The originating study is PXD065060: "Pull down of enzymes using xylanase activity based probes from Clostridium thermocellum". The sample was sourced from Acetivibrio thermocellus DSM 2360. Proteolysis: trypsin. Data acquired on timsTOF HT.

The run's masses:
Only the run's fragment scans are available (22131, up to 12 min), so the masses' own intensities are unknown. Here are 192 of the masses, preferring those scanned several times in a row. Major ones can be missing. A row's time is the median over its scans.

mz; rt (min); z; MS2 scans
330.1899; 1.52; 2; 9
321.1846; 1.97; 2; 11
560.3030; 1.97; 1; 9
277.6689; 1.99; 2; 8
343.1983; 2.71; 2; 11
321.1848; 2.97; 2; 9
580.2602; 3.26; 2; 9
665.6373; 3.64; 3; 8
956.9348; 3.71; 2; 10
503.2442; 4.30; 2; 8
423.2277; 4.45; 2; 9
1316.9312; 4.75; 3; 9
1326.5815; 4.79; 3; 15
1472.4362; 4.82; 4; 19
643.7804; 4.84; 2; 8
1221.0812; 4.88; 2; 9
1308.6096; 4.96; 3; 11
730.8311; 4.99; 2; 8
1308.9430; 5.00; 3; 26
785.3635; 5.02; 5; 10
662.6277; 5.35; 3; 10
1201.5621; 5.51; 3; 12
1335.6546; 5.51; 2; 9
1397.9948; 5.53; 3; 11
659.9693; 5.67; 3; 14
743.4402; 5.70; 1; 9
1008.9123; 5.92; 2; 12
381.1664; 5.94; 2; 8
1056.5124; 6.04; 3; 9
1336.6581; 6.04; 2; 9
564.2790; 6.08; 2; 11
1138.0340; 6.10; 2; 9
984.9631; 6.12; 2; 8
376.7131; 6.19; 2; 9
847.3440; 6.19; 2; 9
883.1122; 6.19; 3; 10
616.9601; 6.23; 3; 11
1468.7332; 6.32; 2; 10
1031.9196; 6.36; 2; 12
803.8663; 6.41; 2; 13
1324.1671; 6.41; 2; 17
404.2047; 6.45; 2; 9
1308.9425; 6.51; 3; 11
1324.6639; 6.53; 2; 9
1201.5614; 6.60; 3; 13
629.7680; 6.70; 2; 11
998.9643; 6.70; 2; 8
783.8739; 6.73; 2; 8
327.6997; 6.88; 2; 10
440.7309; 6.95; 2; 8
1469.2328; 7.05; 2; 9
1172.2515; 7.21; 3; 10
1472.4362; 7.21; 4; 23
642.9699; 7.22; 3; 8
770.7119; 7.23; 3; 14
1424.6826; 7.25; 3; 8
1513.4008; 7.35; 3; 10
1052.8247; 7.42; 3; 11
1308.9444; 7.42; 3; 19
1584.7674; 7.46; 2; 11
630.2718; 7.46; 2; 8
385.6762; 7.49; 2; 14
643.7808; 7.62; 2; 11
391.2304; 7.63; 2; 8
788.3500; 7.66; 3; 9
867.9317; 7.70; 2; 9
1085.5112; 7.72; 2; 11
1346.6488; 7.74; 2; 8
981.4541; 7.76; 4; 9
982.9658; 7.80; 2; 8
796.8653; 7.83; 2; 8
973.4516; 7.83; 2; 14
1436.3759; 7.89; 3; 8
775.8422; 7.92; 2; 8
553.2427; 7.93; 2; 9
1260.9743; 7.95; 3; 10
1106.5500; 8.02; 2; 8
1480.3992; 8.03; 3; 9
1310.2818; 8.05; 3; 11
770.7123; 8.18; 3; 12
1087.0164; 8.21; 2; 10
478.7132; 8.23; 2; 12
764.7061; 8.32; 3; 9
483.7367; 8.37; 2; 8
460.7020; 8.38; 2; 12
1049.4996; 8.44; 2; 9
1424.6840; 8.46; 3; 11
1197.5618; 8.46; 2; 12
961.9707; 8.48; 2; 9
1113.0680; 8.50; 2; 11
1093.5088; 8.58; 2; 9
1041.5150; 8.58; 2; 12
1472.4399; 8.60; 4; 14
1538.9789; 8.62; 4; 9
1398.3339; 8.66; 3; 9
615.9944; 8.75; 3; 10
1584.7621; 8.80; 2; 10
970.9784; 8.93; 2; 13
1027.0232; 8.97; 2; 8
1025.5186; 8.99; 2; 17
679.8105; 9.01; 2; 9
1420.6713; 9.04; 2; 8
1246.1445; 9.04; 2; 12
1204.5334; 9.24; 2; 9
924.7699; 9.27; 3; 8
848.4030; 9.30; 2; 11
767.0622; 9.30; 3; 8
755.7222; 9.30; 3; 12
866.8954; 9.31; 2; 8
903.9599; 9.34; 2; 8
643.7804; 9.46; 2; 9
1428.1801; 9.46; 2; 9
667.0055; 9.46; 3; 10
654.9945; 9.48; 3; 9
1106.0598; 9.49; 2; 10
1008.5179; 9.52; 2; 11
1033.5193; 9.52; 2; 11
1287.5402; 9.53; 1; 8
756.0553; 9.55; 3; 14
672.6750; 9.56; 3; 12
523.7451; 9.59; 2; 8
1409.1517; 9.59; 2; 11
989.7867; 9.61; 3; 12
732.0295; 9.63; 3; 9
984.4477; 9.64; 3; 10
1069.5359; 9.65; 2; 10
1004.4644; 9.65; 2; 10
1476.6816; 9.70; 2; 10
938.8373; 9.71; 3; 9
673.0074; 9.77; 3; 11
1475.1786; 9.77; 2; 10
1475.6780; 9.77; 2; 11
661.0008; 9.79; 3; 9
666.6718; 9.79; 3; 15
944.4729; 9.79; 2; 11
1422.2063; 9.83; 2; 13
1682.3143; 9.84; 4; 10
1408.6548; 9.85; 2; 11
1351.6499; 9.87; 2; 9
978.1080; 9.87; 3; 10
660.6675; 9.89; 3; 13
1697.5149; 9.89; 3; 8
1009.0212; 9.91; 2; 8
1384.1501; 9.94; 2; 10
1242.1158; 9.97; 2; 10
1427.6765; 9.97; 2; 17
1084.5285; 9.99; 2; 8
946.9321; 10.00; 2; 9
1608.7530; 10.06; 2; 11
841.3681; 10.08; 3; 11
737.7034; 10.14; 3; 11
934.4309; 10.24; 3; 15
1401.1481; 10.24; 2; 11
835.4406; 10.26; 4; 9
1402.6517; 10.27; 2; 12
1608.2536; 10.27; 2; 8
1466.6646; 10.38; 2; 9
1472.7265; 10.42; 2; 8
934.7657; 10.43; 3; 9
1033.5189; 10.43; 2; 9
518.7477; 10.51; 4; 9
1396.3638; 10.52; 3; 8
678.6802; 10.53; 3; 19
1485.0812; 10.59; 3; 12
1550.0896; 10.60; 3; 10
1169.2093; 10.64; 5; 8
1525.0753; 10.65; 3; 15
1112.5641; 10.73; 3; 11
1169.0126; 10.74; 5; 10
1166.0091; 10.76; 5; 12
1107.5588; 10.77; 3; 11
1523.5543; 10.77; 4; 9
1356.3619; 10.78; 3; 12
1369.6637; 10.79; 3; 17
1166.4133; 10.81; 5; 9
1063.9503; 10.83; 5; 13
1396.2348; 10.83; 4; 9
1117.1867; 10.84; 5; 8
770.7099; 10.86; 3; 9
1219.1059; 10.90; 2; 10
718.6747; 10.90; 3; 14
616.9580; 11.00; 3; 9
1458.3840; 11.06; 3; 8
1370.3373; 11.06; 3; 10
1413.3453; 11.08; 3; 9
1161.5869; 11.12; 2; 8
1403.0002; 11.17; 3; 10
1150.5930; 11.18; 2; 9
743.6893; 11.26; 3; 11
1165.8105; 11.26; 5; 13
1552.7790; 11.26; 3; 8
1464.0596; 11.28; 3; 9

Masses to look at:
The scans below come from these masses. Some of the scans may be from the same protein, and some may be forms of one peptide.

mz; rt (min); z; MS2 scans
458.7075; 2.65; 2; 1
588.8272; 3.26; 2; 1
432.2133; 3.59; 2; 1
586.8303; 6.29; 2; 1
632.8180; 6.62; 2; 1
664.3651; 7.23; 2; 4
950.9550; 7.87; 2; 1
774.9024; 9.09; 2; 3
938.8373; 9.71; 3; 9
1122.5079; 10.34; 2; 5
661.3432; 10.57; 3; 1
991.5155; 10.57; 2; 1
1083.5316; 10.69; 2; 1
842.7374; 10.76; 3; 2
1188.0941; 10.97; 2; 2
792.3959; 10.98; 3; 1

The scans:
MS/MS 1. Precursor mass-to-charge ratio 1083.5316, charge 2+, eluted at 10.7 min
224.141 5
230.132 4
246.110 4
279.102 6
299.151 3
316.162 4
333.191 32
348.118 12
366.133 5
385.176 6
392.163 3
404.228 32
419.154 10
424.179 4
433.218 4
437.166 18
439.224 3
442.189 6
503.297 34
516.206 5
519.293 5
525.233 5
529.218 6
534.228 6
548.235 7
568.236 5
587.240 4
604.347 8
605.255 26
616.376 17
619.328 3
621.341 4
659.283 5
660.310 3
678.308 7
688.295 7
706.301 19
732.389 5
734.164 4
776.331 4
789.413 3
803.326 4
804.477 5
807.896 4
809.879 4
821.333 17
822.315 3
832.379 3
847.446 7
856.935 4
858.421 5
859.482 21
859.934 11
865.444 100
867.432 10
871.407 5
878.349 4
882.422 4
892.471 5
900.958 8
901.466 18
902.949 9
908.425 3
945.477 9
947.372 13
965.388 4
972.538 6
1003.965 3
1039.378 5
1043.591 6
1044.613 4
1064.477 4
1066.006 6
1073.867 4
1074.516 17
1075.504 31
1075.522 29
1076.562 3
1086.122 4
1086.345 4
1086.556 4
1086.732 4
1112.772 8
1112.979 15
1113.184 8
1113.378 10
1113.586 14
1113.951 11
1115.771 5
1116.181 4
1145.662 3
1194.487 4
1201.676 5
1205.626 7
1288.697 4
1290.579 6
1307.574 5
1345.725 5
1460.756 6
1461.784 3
Candidate: YDSAPATDGSGTALGWLVAWK
Reliability: likely
Annotated peaks: 865.444 = y17++, 503.297 = y4, 333.191 = y2, 404.228 = y3, 605.255 = b6, 859.482 = y7, 706.301 = b7, 437.166 = b4, 821.333 = b8, 1074.516 = p-H2O++, 616.376 = y5, 947.372 = b10-H2O, 348.118 = b3-H2O, 419.154 = b4-H2O, 900.958 = y18++, 688.295 = b7-H2O, 678.308 = a7, 442.189 = int. PATDG, 1460.756 = y14, 1043.591 = y9, 534.228 = b5, 279.102 = b2, 892.471 = y18-NH3++, 1345.725 = y13, 516.206 = b5-H2O, 366.133 = b3, 1201.676 = y11, 1307.574 = b14, 1194.487 = b13, 965.388 = b10, 1288.697 = y12, 587.240 = b6-H2O, 803.326 = b8-H2O, 856.935 = y17-NH3++, 246.110 = int. SGT, 878.349 = b9, 316.162 = y2-NH3

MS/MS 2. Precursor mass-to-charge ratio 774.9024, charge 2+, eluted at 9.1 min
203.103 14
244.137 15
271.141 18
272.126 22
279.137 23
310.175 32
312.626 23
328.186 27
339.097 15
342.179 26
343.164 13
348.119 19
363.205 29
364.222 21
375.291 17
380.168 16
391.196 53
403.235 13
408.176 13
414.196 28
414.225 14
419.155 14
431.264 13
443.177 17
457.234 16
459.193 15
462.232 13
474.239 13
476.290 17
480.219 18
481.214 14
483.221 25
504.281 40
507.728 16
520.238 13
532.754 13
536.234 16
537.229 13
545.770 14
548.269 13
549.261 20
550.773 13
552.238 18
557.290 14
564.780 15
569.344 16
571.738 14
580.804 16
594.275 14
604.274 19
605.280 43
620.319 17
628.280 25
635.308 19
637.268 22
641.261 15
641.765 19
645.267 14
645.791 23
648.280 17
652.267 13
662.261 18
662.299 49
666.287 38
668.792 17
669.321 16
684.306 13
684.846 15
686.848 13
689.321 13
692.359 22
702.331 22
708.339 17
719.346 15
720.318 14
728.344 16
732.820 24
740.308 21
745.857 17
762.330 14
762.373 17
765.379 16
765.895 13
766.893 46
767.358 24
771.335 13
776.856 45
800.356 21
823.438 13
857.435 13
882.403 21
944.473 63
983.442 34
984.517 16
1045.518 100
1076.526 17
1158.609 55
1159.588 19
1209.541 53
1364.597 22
Candidate: GIGYITSGDYLVYK
Reliability: probable
From: Endo-1,4-beta-xylanase Z (xynZ, P10478)
Annotated peaks: 1045.518 = y9, 944.473 = y8, 1158.609 = y10, 391.196 = b4, 504.281 = b5, 310.175 = y2, 363.205 = a4, 692.359 = b7, 765.895 = p-H2O++, 857.435 = y7

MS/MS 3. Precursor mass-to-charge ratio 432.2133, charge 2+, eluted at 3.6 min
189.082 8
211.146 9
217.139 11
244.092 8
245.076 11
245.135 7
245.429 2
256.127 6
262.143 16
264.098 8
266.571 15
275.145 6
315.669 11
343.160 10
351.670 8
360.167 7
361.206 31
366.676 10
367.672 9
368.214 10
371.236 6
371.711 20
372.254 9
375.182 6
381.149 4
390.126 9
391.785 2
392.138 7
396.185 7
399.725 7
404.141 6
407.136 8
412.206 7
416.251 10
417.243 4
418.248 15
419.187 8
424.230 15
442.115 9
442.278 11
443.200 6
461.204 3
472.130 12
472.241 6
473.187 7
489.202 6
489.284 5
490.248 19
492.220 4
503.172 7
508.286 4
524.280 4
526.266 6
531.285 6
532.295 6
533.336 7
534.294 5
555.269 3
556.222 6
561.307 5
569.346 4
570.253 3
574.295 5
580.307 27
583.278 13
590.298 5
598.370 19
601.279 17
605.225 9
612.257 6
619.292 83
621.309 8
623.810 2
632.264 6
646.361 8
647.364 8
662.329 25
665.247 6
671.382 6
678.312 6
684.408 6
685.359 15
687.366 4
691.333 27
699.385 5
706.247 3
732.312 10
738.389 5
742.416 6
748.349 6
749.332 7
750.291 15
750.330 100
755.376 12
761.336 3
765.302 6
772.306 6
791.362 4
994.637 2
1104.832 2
Candidate: LMEEVDK
Reliability: confident
From: Elongation factor Tu (tuf, A3DJ00)
Annotated peaks: 750.330 = y6, 619.292 = y5, 361.206 = y3, 490.248 = y4, 601.279 = y5-H2O, 262.143 = y2, 217.139 = a2, 732.312 = y6-H2O, 473.187 = int. EEVD, 245.135 = b2, 472.241 = y4-H2O, 489.202 = int. MEEV

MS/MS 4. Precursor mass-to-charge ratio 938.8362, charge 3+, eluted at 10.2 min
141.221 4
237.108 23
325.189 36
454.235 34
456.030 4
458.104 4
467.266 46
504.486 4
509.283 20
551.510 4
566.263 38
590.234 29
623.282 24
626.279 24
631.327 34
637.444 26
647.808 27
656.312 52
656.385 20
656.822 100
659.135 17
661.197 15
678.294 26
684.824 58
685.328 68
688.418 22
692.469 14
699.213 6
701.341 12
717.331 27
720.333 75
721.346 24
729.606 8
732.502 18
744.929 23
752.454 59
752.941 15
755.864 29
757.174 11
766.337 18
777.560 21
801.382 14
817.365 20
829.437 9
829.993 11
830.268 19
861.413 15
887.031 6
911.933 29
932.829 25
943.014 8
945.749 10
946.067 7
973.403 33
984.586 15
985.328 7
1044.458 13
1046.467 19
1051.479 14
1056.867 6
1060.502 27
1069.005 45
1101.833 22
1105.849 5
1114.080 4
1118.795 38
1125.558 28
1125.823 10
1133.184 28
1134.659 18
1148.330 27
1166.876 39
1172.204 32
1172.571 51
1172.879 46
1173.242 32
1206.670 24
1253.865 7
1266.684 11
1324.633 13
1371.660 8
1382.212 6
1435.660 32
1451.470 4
Candidate: IKPLIIVTPNTNAAGPGIADGYENFTK
Reliability: probable
From: Endo-1,4-beta-xylanase Z (xynZ, P10478)
Annotated peaks: 720.333 = y14++, 685.328 = y13++ 13C, 752.454 = b15++, 684.824 = y13++, 656.312 = y12++, 1069.005 = y21++, 325.189 = int. GPGI, 911.933 = y18-NH3++, 755.864 = y15++, 1125.558 = y22++, 647.808 = y12-NH3++, 1060.502 = y21-NH3++, 932.829 = p-H2O+++, 688.418 = b13++, 777.560 = b7, 801.382 = y6, 1044.458 = y9

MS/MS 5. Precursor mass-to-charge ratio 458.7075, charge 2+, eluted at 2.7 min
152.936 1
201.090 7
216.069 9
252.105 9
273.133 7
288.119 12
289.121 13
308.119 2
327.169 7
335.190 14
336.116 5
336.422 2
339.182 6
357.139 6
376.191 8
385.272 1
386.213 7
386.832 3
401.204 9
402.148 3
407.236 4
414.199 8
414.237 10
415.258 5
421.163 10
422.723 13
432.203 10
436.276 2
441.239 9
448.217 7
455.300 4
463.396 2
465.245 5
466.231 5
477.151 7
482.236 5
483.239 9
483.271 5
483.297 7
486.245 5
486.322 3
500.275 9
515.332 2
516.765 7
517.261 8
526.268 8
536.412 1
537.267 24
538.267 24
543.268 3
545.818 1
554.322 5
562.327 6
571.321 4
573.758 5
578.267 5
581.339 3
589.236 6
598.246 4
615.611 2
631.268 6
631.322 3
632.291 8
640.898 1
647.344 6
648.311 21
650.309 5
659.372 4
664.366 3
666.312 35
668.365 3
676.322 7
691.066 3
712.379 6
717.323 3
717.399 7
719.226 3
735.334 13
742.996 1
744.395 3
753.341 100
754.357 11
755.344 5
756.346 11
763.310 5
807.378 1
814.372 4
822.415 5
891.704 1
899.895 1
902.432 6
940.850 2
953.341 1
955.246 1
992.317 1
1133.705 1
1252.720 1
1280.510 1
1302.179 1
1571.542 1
Candidate: YSEAMSTK
Reliability: confident
From: Ig domain protein (Cthe_2348, A3DHX1)
Annotated peaks: 753.341 = y7, 666.312 = y6, 537.267 = y5, 335.190 = y3, 735.334 = y7-H2O, 288.119 = int. SEA, 448.217 = y4-H2O, 466.231 = y4

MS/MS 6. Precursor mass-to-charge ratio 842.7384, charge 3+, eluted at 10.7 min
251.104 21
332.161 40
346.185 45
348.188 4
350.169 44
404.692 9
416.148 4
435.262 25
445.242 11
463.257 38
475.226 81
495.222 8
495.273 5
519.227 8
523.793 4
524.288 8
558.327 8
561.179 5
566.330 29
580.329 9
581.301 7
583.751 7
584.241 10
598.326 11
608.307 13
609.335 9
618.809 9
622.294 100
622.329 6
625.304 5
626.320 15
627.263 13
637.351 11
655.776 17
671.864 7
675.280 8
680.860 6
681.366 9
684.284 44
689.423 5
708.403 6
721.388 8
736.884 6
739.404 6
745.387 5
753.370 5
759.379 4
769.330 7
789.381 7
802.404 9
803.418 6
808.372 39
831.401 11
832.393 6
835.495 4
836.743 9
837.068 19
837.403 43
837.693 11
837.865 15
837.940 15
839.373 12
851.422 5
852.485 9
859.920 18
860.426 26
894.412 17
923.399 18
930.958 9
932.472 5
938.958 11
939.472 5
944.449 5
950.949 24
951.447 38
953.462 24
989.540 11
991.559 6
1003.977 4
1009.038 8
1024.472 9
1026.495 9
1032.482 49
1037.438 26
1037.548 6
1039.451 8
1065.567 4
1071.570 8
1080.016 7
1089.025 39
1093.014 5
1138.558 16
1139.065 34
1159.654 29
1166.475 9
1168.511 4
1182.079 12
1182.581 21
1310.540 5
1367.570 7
Candidate: YSVLYLLHGIGGSENDWFEGGGR
Reliability: confident
From: Endo-1,4-beta-xylanase Z (xynZ, P10478)
Annotated peaks: 622.294 = y6, 475.226 = y5, 1032.482 = y19++, 346.185 = y4, 350.169 = b3, 684.284 = y13++, 837.403 = p-NH3+++ 13C, 332.161 = b3-H2O, 1089.025 = y20++, 808.372 = y7, 951.447 = y18++ 13C, 463.257 = b4, 1139.065 = y21++ 13C, 1159.654 = b10, 1037.438 = y9, 860.426 = b16++ 13C, 435.262 = a4, 950.949 = y18++, 1182.581 = y22++ 13C, 251.104 = b2, 837.068 = p-NH3+++, 923.399 = y8, 859.920 = b16++, 655.776 = y12++, 894.412 = y17++, 1138.558 = y21++, 626.320 = b5, 837.865 = y16++, 608.307 = b5-H2O, 627.263 = y11++, 1182.079 = y22++, 598.326 = a5, 445.242 = b4-H2O, 637.351 = b12++, 989.540 = b8, 681.366 = b13++ 13C, 580.329 = b10++, 802.404 = b15++, 1166.475 = y10, 836.743 = p-H2O+++, 1026.495 = b18++, 852.485 = b7, 404.692 = y7++, 721.388 = b6-H2O, 519.227 = y9++, 675.280 = y13-H2O++, 1367.570 = y13, 769.330 = y15++, 583.751 = y10++, 1080.016 = y20-H2O++, 671.864 = b13-H2O++, 680.860 = b13++, 739.404 = b6, 745.387 = b14++, 495.273 = b8++, 944.449 = b17-NH3++, 1310.540 = y12, 851.422 = b16-NH3++, 523.793 = b9++, 759.379 = y21+++

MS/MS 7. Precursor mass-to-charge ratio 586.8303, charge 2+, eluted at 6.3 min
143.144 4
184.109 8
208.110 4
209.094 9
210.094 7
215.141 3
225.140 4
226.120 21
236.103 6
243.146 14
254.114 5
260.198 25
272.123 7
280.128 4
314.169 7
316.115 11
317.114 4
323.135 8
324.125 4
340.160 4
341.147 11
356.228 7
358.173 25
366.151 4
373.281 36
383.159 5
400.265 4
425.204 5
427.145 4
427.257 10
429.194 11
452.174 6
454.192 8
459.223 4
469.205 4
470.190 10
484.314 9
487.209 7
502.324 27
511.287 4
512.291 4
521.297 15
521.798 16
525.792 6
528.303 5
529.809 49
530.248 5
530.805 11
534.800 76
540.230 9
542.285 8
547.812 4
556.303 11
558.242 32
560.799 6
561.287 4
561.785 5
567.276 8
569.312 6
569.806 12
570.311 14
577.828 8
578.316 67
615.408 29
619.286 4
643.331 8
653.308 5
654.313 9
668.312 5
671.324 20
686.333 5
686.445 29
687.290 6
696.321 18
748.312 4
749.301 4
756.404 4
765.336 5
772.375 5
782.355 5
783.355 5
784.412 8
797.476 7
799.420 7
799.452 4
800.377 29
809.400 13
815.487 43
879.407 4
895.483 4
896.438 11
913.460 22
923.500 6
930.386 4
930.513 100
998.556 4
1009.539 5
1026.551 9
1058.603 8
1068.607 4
Candidate: unknown

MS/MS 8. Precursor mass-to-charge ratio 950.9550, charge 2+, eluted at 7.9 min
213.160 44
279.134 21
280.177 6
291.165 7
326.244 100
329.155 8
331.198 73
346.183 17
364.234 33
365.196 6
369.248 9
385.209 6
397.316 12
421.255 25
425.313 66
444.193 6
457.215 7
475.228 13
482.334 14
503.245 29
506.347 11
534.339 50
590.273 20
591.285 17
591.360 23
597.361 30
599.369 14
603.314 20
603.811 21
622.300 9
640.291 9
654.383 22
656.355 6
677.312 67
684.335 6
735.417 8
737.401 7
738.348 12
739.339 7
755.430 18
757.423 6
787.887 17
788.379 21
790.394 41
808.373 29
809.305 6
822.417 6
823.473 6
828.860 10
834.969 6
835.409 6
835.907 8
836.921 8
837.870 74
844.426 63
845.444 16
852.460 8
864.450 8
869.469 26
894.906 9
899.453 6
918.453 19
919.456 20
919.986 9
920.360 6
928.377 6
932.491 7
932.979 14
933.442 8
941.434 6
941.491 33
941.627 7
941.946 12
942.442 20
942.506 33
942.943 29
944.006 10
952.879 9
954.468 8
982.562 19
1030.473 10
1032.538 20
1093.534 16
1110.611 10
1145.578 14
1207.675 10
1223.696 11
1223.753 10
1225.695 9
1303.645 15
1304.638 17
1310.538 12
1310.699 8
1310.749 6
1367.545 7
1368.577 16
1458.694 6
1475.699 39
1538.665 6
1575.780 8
Compared with scan 6, the neutral mass is about 625.30 Da lighter. The peaks in common include that scan's y4, y5, y6, y7, y12, y13 and y16++. Shifted by that mass: scan 6's b8 to 364.234 (b3 here).
Candidate: LLHGIGGSENDWFEGGGR
Reliability: confident
From: Endo-1,4-beta-xylanase Z (xynZ, P10478)
Annotated peaks: 837.870 = y16++, 534.339 = b5, 364.234 = b3, 808.373 = y7, 942.943 = p-NH3++ 13C, 421.255 = b4, 591.360 = b6, 942.442 = p-NH3++, 346.183 = y4, 1093.534 = b11, 475.228 = y5, 941.946 = p-H2O++, 1310.538 = y12, 506.347 = a5, 828.860 = y16-H2O++, 622.300 = y6, 735.417 = b8, 864.450 = b9, 329.155 = y4-NH3, 457.215 = y5-H2O, 1367.545 = y13, 1538.665 = b14-NH3, 365.196 = int. HGIG

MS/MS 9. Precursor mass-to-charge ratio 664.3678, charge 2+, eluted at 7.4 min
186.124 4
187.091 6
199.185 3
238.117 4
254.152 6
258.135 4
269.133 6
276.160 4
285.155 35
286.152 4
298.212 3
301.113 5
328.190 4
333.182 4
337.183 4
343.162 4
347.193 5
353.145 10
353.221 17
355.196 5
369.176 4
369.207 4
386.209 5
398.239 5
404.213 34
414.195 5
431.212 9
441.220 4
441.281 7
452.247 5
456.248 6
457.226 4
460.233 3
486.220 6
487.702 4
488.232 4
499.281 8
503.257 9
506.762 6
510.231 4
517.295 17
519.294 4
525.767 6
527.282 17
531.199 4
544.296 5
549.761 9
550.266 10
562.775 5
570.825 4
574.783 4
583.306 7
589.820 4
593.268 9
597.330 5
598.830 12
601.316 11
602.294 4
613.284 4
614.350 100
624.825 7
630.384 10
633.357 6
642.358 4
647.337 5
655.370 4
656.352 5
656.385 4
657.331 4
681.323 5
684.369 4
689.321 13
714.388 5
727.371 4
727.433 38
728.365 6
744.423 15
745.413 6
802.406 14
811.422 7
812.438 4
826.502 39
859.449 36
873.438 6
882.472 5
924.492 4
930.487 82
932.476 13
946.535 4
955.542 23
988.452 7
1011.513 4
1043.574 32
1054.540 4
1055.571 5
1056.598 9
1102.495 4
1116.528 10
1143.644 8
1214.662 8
Candidate: ANVIADNLIAEGK
Reliability: confident
From: Endo-1,4-beta-xylanase Z (xynZ, P10478)
Annotated peaks: 930.487 = y9, 859.449 = y8, 285.155 = b3, 404.213 = y4, 1043.574 = y10, 517.295 = y5, 744.423 = y7, 630.384 = y6, 499.281 = y5-H2O, 811.422 = b8, 452.247 = b5-NH3, 414.195 = int. IADN, 301.113 = int. ADN, 681.323 = b7-NH3, 398.239 = b4, 343.162 = int. DNL, 186.124 = y2-H2O, 298.212 = int. LIA
Likely also present: NVQDAIADAEQR, charge 2, m/z 665.32; its peaks: 503.257 = y4, 689.321 = y6, 802.406 = y7, 873.438 = y8, 1116.528 = y10

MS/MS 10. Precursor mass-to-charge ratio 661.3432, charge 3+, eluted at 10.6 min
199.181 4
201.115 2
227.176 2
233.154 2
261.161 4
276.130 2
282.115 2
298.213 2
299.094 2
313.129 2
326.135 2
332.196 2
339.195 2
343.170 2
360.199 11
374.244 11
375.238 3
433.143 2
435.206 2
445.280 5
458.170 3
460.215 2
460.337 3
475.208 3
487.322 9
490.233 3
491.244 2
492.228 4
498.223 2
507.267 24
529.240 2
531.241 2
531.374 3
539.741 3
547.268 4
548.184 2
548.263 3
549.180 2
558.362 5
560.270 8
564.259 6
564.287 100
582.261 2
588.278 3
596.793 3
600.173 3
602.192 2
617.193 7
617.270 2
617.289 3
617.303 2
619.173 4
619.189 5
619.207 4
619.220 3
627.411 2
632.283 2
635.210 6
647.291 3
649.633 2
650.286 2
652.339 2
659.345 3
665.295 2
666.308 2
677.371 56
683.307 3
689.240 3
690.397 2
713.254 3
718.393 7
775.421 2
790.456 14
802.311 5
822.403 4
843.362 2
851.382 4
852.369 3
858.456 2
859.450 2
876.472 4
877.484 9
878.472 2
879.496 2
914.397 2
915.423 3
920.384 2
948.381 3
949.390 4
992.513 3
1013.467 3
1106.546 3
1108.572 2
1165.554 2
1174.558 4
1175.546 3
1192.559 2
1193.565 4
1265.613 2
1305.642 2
Candidate: LLFIAC(cam)GTNDSLIGFGQR
Reliability: confident
From: Endo-1,4-beta-xylanase Z (xynZ, P10478)
Annotated peaks: 564.287 = y5, 677.371 = y6, 507.267 = y4, 790.456 = y7, 360.199 = y3, 374.244 = b3, 487.322 = b4, 877.484 = y8, 718.393 = b6, 558.362 = b5, 445.280 = int. LFIA, 547.268 = y5-NH3, 492.228 = int. FIAC(cam), 261.161 = int. LF, 876.472 = b8, 1174.558 = b11-H2O, 199.181 = a2, 1106.546 = y10, 992.513 = y9, 490.233 = y4-NH3, 1175.546 = b11-NH3, 1192.559 = b11, 227.176 = b2, 339.195 = y6++, 775.421 = b7, 690.397 = a6, 1305.642 = b12, 343.170 = y3-NH3, 332.196 = int. FIA, 858.456 = b8-H2O

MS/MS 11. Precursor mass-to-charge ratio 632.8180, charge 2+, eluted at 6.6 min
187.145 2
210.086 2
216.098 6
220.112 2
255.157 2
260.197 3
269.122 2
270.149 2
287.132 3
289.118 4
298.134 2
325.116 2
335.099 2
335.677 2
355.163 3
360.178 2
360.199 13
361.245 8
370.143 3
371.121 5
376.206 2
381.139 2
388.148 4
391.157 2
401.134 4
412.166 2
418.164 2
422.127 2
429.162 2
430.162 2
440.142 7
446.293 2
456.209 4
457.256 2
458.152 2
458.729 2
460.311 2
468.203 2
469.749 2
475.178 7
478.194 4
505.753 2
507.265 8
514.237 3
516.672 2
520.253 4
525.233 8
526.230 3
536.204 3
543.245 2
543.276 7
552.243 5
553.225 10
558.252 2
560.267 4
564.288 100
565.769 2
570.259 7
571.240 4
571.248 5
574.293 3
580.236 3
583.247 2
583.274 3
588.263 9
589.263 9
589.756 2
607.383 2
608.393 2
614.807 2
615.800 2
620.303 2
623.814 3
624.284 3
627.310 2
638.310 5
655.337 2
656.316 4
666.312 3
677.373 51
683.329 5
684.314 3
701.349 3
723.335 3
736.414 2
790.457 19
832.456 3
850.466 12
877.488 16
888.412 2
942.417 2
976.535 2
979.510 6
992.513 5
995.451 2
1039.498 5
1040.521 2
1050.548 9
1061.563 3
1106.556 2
Compared with scan 10, this peptide measures about 717.39 Da lighter. The peaks in common include that scan's y3, y4, y5, y6, y7, y8, y9 and y10. Shifted by that mass: scan 10's b11 to 475.178 (b5 here), b12 to 588.263 (b6 here).
Candidate: GTNDSLIGFGQR
Reliability: confident
From: Endo-1,4-beta-xylanase Z (xynZ, P10478)
Annotated peaks: 564.288 = y5, 677.373 = y6, 790.457 = y7, 877.488 = y8, 360.199 = y3, 588.263 = b6, 507.265 = y4, 475.178 = b5, 216.098 = int. TN, 992.513 = y9, 371.121 = b4-NH3, 683.329 = b7-H2O, 388.148 = b4, 560.267 = a6, 571.240 = b6-NH3, 701.349 = b7, 623.814 = p-H2O++, 684.314 = b7-NH3, 458.152 = b5-NH3, 1106.556 = y10, 888.412 = b9-NH3

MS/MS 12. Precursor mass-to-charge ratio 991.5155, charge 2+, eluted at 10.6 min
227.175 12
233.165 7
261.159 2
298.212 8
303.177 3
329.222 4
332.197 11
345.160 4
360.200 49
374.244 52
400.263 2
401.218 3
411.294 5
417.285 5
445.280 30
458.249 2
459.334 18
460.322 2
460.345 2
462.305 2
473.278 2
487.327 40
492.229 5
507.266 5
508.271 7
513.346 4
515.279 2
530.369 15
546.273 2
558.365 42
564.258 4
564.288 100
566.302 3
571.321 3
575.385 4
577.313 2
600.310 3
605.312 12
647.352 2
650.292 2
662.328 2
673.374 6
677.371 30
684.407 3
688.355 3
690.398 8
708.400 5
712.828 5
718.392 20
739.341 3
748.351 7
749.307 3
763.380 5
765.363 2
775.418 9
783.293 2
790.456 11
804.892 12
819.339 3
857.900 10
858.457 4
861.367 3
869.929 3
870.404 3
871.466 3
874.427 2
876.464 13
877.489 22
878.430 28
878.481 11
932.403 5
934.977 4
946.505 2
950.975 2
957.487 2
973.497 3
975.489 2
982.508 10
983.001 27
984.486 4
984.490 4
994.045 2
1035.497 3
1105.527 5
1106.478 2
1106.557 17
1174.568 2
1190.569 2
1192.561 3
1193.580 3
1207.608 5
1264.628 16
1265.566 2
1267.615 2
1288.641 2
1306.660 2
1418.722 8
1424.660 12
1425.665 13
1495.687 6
The same neutral mass as scan 10, at another charge and at about the same time. Recurring here: that scan's b11, y3, y4, y5, y6, y7, y8 and y10.
Candidate: LLFIAC(cam)GTNDSLIGFGQR
Reliability: confident
From: Endo-1,4-beta-xylanase Z (xynZ, P10478)
Annotated peaks: 564.288 = y5, 374.244 = b3, 360.200 = y3, 558.365 = b5, 487.327 = b4, 677.371 = y6, 445.280 = int. LFIA, 878.430 = y16++, 983.001 = p-NH3++, 877.489 = y8, 718.392 = b6, 459.334 = a4, 1106.557 = y10, 1264.628 = y12, 530.369 = a5, 876.464 = b8, 1425.665 = y13 13C, 804.892 = y15++, 227.175 = b2, 1424.660 = y13, 332.197 = int. FIA, 790.456 = y7, 982.508 = p-H2O++, 775.418 = b7, 690.398 = a6, 1418.722 = b13, 748.351 = y14++, 233.165 = int. LF-CO, 1495.687 = y14, 712.828 = y13++, 507.266 = y4, 492.229 = int. FIAC(cam), 1207.608 = y11, 1105.527 = b10, 858.457 = b8-H2O, 345.160 = int. IAC(cam), 934.977 = y17++, 303.177 = y2, 1192.561 = b11, 739.341 = y14-H2O++, 1190.569 = y11-NH3, 975.489 = y9-NH3, 1174.568 = b11-H2O, 261.159 = int. LF

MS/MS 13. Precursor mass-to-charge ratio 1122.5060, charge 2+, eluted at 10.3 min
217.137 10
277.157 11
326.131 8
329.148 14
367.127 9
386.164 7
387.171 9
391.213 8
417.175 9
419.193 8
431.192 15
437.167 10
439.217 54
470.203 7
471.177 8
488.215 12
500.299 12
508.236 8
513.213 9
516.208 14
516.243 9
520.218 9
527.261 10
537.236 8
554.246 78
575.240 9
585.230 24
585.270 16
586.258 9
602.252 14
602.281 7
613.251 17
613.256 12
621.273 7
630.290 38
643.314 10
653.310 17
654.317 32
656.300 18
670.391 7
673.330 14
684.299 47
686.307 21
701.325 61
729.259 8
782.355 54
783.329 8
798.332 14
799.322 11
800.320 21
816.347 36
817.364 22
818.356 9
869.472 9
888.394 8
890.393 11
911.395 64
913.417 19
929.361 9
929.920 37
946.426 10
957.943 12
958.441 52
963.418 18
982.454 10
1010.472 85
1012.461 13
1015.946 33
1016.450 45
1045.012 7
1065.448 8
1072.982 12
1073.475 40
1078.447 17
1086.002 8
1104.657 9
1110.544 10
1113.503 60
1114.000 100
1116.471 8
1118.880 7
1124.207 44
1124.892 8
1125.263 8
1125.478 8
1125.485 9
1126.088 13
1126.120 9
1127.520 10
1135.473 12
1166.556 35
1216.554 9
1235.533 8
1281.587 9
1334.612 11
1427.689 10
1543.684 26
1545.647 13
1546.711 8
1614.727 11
Candidate: unknown

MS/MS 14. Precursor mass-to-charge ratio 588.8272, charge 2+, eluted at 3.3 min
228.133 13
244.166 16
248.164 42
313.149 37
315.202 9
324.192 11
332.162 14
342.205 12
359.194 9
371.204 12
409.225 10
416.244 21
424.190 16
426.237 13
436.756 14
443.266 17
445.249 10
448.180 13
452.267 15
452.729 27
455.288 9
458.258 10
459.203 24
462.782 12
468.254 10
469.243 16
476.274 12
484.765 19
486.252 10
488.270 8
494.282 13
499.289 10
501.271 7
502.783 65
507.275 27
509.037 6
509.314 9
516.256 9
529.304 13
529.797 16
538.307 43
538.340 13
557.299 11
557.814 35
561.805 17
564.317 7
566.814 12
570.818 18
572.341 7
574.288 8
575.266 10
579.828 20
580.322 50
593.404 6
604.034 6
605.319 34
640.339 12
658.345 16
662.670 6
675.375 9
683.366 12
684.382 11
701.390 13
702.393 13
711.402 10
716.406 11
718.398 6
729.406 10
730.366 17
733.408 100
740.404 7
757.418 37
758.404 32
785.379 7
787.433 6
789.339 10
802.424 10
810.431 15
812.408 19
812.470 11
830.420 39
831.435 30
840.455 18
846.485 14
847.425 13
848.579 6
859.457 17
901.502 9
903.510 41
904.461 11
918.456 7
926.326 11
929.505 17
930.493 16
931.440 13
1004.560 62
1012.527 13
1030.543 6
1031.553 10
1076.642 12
Candidate: TATGLKEEVTK
Reliability: confident
From: Ig domain protein (Cthe_2348, A3DHX1)
Annotated peaks: 733.408 = y6, 502.783 = y9++, 1004.560 = y9, 580.322 = p-NH3++, 538.307 = y10++, 248.164 = y2, 903.510 = y8, 830.420 = b8, 313.149 = b4-H2O, 605.319 = y5, 579.828 = p-H2O++, 812.408 = b8-H2O, 929.505 = b9, 529.797 = y10-NH3++, 452.267 = y8++, 846.485 = y7, 426.237 = b5-H2O, 1012.527 = b10-H2O, 529.304 = y10-H2O++, 701.390 = b7, 476.274 = y4, 683.366 = b7-H2O, 458.258 = y4-H2O, 901.502 = a9, 572.341 = b6, 1030.543 = b10

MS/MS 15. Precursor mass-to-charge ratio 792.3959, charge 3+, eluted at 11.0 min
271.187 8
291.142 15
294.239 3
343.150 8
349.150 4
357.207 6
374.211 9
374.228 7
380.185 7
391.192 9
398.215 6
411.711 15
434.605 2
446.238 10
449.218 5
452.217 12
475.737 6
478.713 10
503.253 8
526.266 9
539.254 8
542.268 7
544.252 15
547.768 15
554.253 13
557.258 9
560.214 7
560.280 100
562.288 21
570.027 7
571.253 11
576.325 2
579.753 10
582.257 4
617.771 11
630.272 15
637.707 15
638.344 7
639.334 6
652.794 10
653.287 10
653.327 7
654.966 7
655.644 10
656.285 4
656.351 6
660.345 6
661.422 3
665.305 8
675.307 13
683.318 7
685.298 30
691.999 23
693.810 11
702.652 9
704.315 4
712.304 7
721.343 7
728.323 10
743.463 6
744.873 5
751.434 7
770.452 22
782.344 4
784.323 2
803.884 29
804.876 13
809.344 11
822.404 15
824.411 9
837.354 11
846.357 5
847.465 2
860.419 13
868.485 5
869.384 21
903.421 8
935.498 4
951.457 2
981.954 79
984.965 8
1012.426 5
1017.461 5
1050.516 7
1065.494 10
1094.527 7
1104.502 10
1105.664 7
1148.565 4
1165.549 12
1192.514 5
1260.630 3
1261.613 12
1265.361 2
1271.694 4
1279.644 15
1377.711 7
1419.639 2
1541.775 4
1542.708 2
Candidate: DLLNSLIPYIESNYSVYTDR
Reliability: probable
From: Endo-1,4-beta-xylanase Z (xynZ, P10478)
Annotated peaks: 803.884 = y13++, 860.419 = y14++, 554.253 = y4, 452.217 = y7++, 1104.502 = y9, 391.192 = y3, 665.305 = y11-NH3++, 903.421 = y7, 638.344 = b6-H2O, 751.434 = b7-H2O, 653.327 = y5, 656.351 = b6, 639.334 = b6-NH3, 1017.461 = y8, 1271.694 = b11, 951.457 = y16-H2O++

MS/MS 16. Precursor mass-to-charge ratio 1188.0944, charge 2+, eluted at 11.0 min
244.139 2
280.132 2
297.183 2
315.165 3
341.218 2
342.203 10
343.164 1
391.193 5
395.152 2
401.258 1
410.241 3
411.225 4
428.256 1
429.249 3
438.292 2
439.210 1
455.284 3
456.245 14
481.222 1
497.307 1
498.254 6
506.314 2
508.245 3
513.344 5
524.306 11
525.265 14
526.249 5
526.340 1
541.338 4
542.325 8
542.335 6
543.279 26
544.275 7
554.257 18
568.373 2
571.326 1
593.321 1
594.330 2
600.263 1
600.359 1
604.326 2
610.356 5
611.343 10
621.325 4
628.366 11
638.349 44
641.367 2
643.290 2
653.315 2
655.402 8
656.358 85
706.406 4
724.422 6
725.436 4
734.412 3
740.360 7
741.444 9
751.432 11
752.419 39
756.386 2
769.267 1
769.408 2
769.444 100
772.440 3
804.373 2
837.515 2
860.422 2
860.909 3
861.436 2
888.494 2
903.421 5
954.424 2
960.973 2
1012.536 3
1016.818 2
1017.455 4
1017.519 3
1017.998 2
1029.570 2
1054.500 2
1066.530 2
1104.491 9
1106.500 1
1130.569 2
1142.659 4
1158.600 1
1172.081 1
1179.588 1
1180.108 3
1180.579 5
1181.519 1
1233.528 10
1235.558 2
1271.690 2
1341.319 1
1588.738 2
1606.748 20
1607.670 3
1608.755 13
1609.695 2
The same neutral mass as scan 15, at another charge and at about the same time. The peaks in common include that scan's b11, y3, y4, y5, y7, y8, y9 and y14++.
Candidate: DLLNSLIPYIESNYSVYTDR
Reliability: confident
From: Endo-1,4-beta-xylanase Z (xynZ, P10478)
Annotated peaks: 769.444 = b7, 656.358 = b6, 638.349 = b6-H2O, 752.419 = b7-NH3, 543.279 = b5, 1606.748 = y13, 554.257 = y4, 525.265 = b5-H2O, 456.245 = b4, 751.432 = b7-H2O, 628.366 = a6, 342.203 = b3, 1233.528 = y10, 1104.491 = y9, 740.360 = y6, 903.421 = y7, 391.193 = y3, 526.249 = b5-NH3, 1017.455 = y8, 1142.659 = b10, 315.165 = int. LNS, 1012.536 = b9-NH3, 1029.570 = b9, 653.315 = y5, 1271.690 = b11, 1588.738 = y13-H2O, 1130.569 = y19++, 341.218 = int. LLN, 860.422 = y14++, 1179.588 = p-NH3++

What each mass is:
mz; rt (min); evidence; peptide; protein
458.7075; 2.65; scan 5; YSEAMSTK; Ig domain protein (A3DHX1)
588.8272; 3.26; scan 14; TATGLKEEVTK; Ig domain protein (A3DHX1)
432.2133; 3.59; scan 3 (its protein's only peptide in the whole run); LMEEVDK; tuf (rests on one peptide)
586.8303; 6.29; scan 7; unlabelled; -
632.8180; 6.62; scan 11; GTNDSLIGFGQR; xynZ
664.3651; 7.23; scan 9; ANVIADNLIAEGK; xynZ
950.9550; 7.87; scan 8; LLHGIGGSENDWFEGGGR; xynZ
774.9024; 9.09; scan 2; GIGYITSGDYLVYK; xynZ
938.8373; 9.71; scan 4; IKPLIIVTPNTNAAGPGIADGYENFTK; xynZ
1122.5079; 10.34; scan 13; unlabelled; -
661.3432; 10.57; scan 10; LLFIAC(cam)GTNDSLIGFGQR; xynZ
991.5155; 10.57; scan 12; LLFIAC(cam)GTNDSLIGFGQR; xynZ
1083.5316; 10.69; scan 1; YDSAPATDGSGTALGWLVAWK (uncertain); -
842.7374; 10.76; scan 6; YSVLYLLHGIGGSENDWFEGGGR; xynZ
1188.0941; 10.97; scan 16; DLLNSLIPYIESNYSVYTDR; xynZ
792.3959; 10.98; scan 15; DLLNSLIPYIESNYSVYTDR; xynZ

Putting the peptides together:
- Scans 2, 4, 6, 8, 9, 10, 11, 12, 15 and 16: 8 peptides of Endo-1,4-beta-xylanase Z (xynZ, P10478). These scans cover residues 81-163, 221-238 and 326-339 of its 837 residues.
- Scans 5 and 14: 2 peptides of Ig domain protein (Cthe_2348, A3DHX1). These scans cover residues 379-389 and 731-738 of its 1036 residues.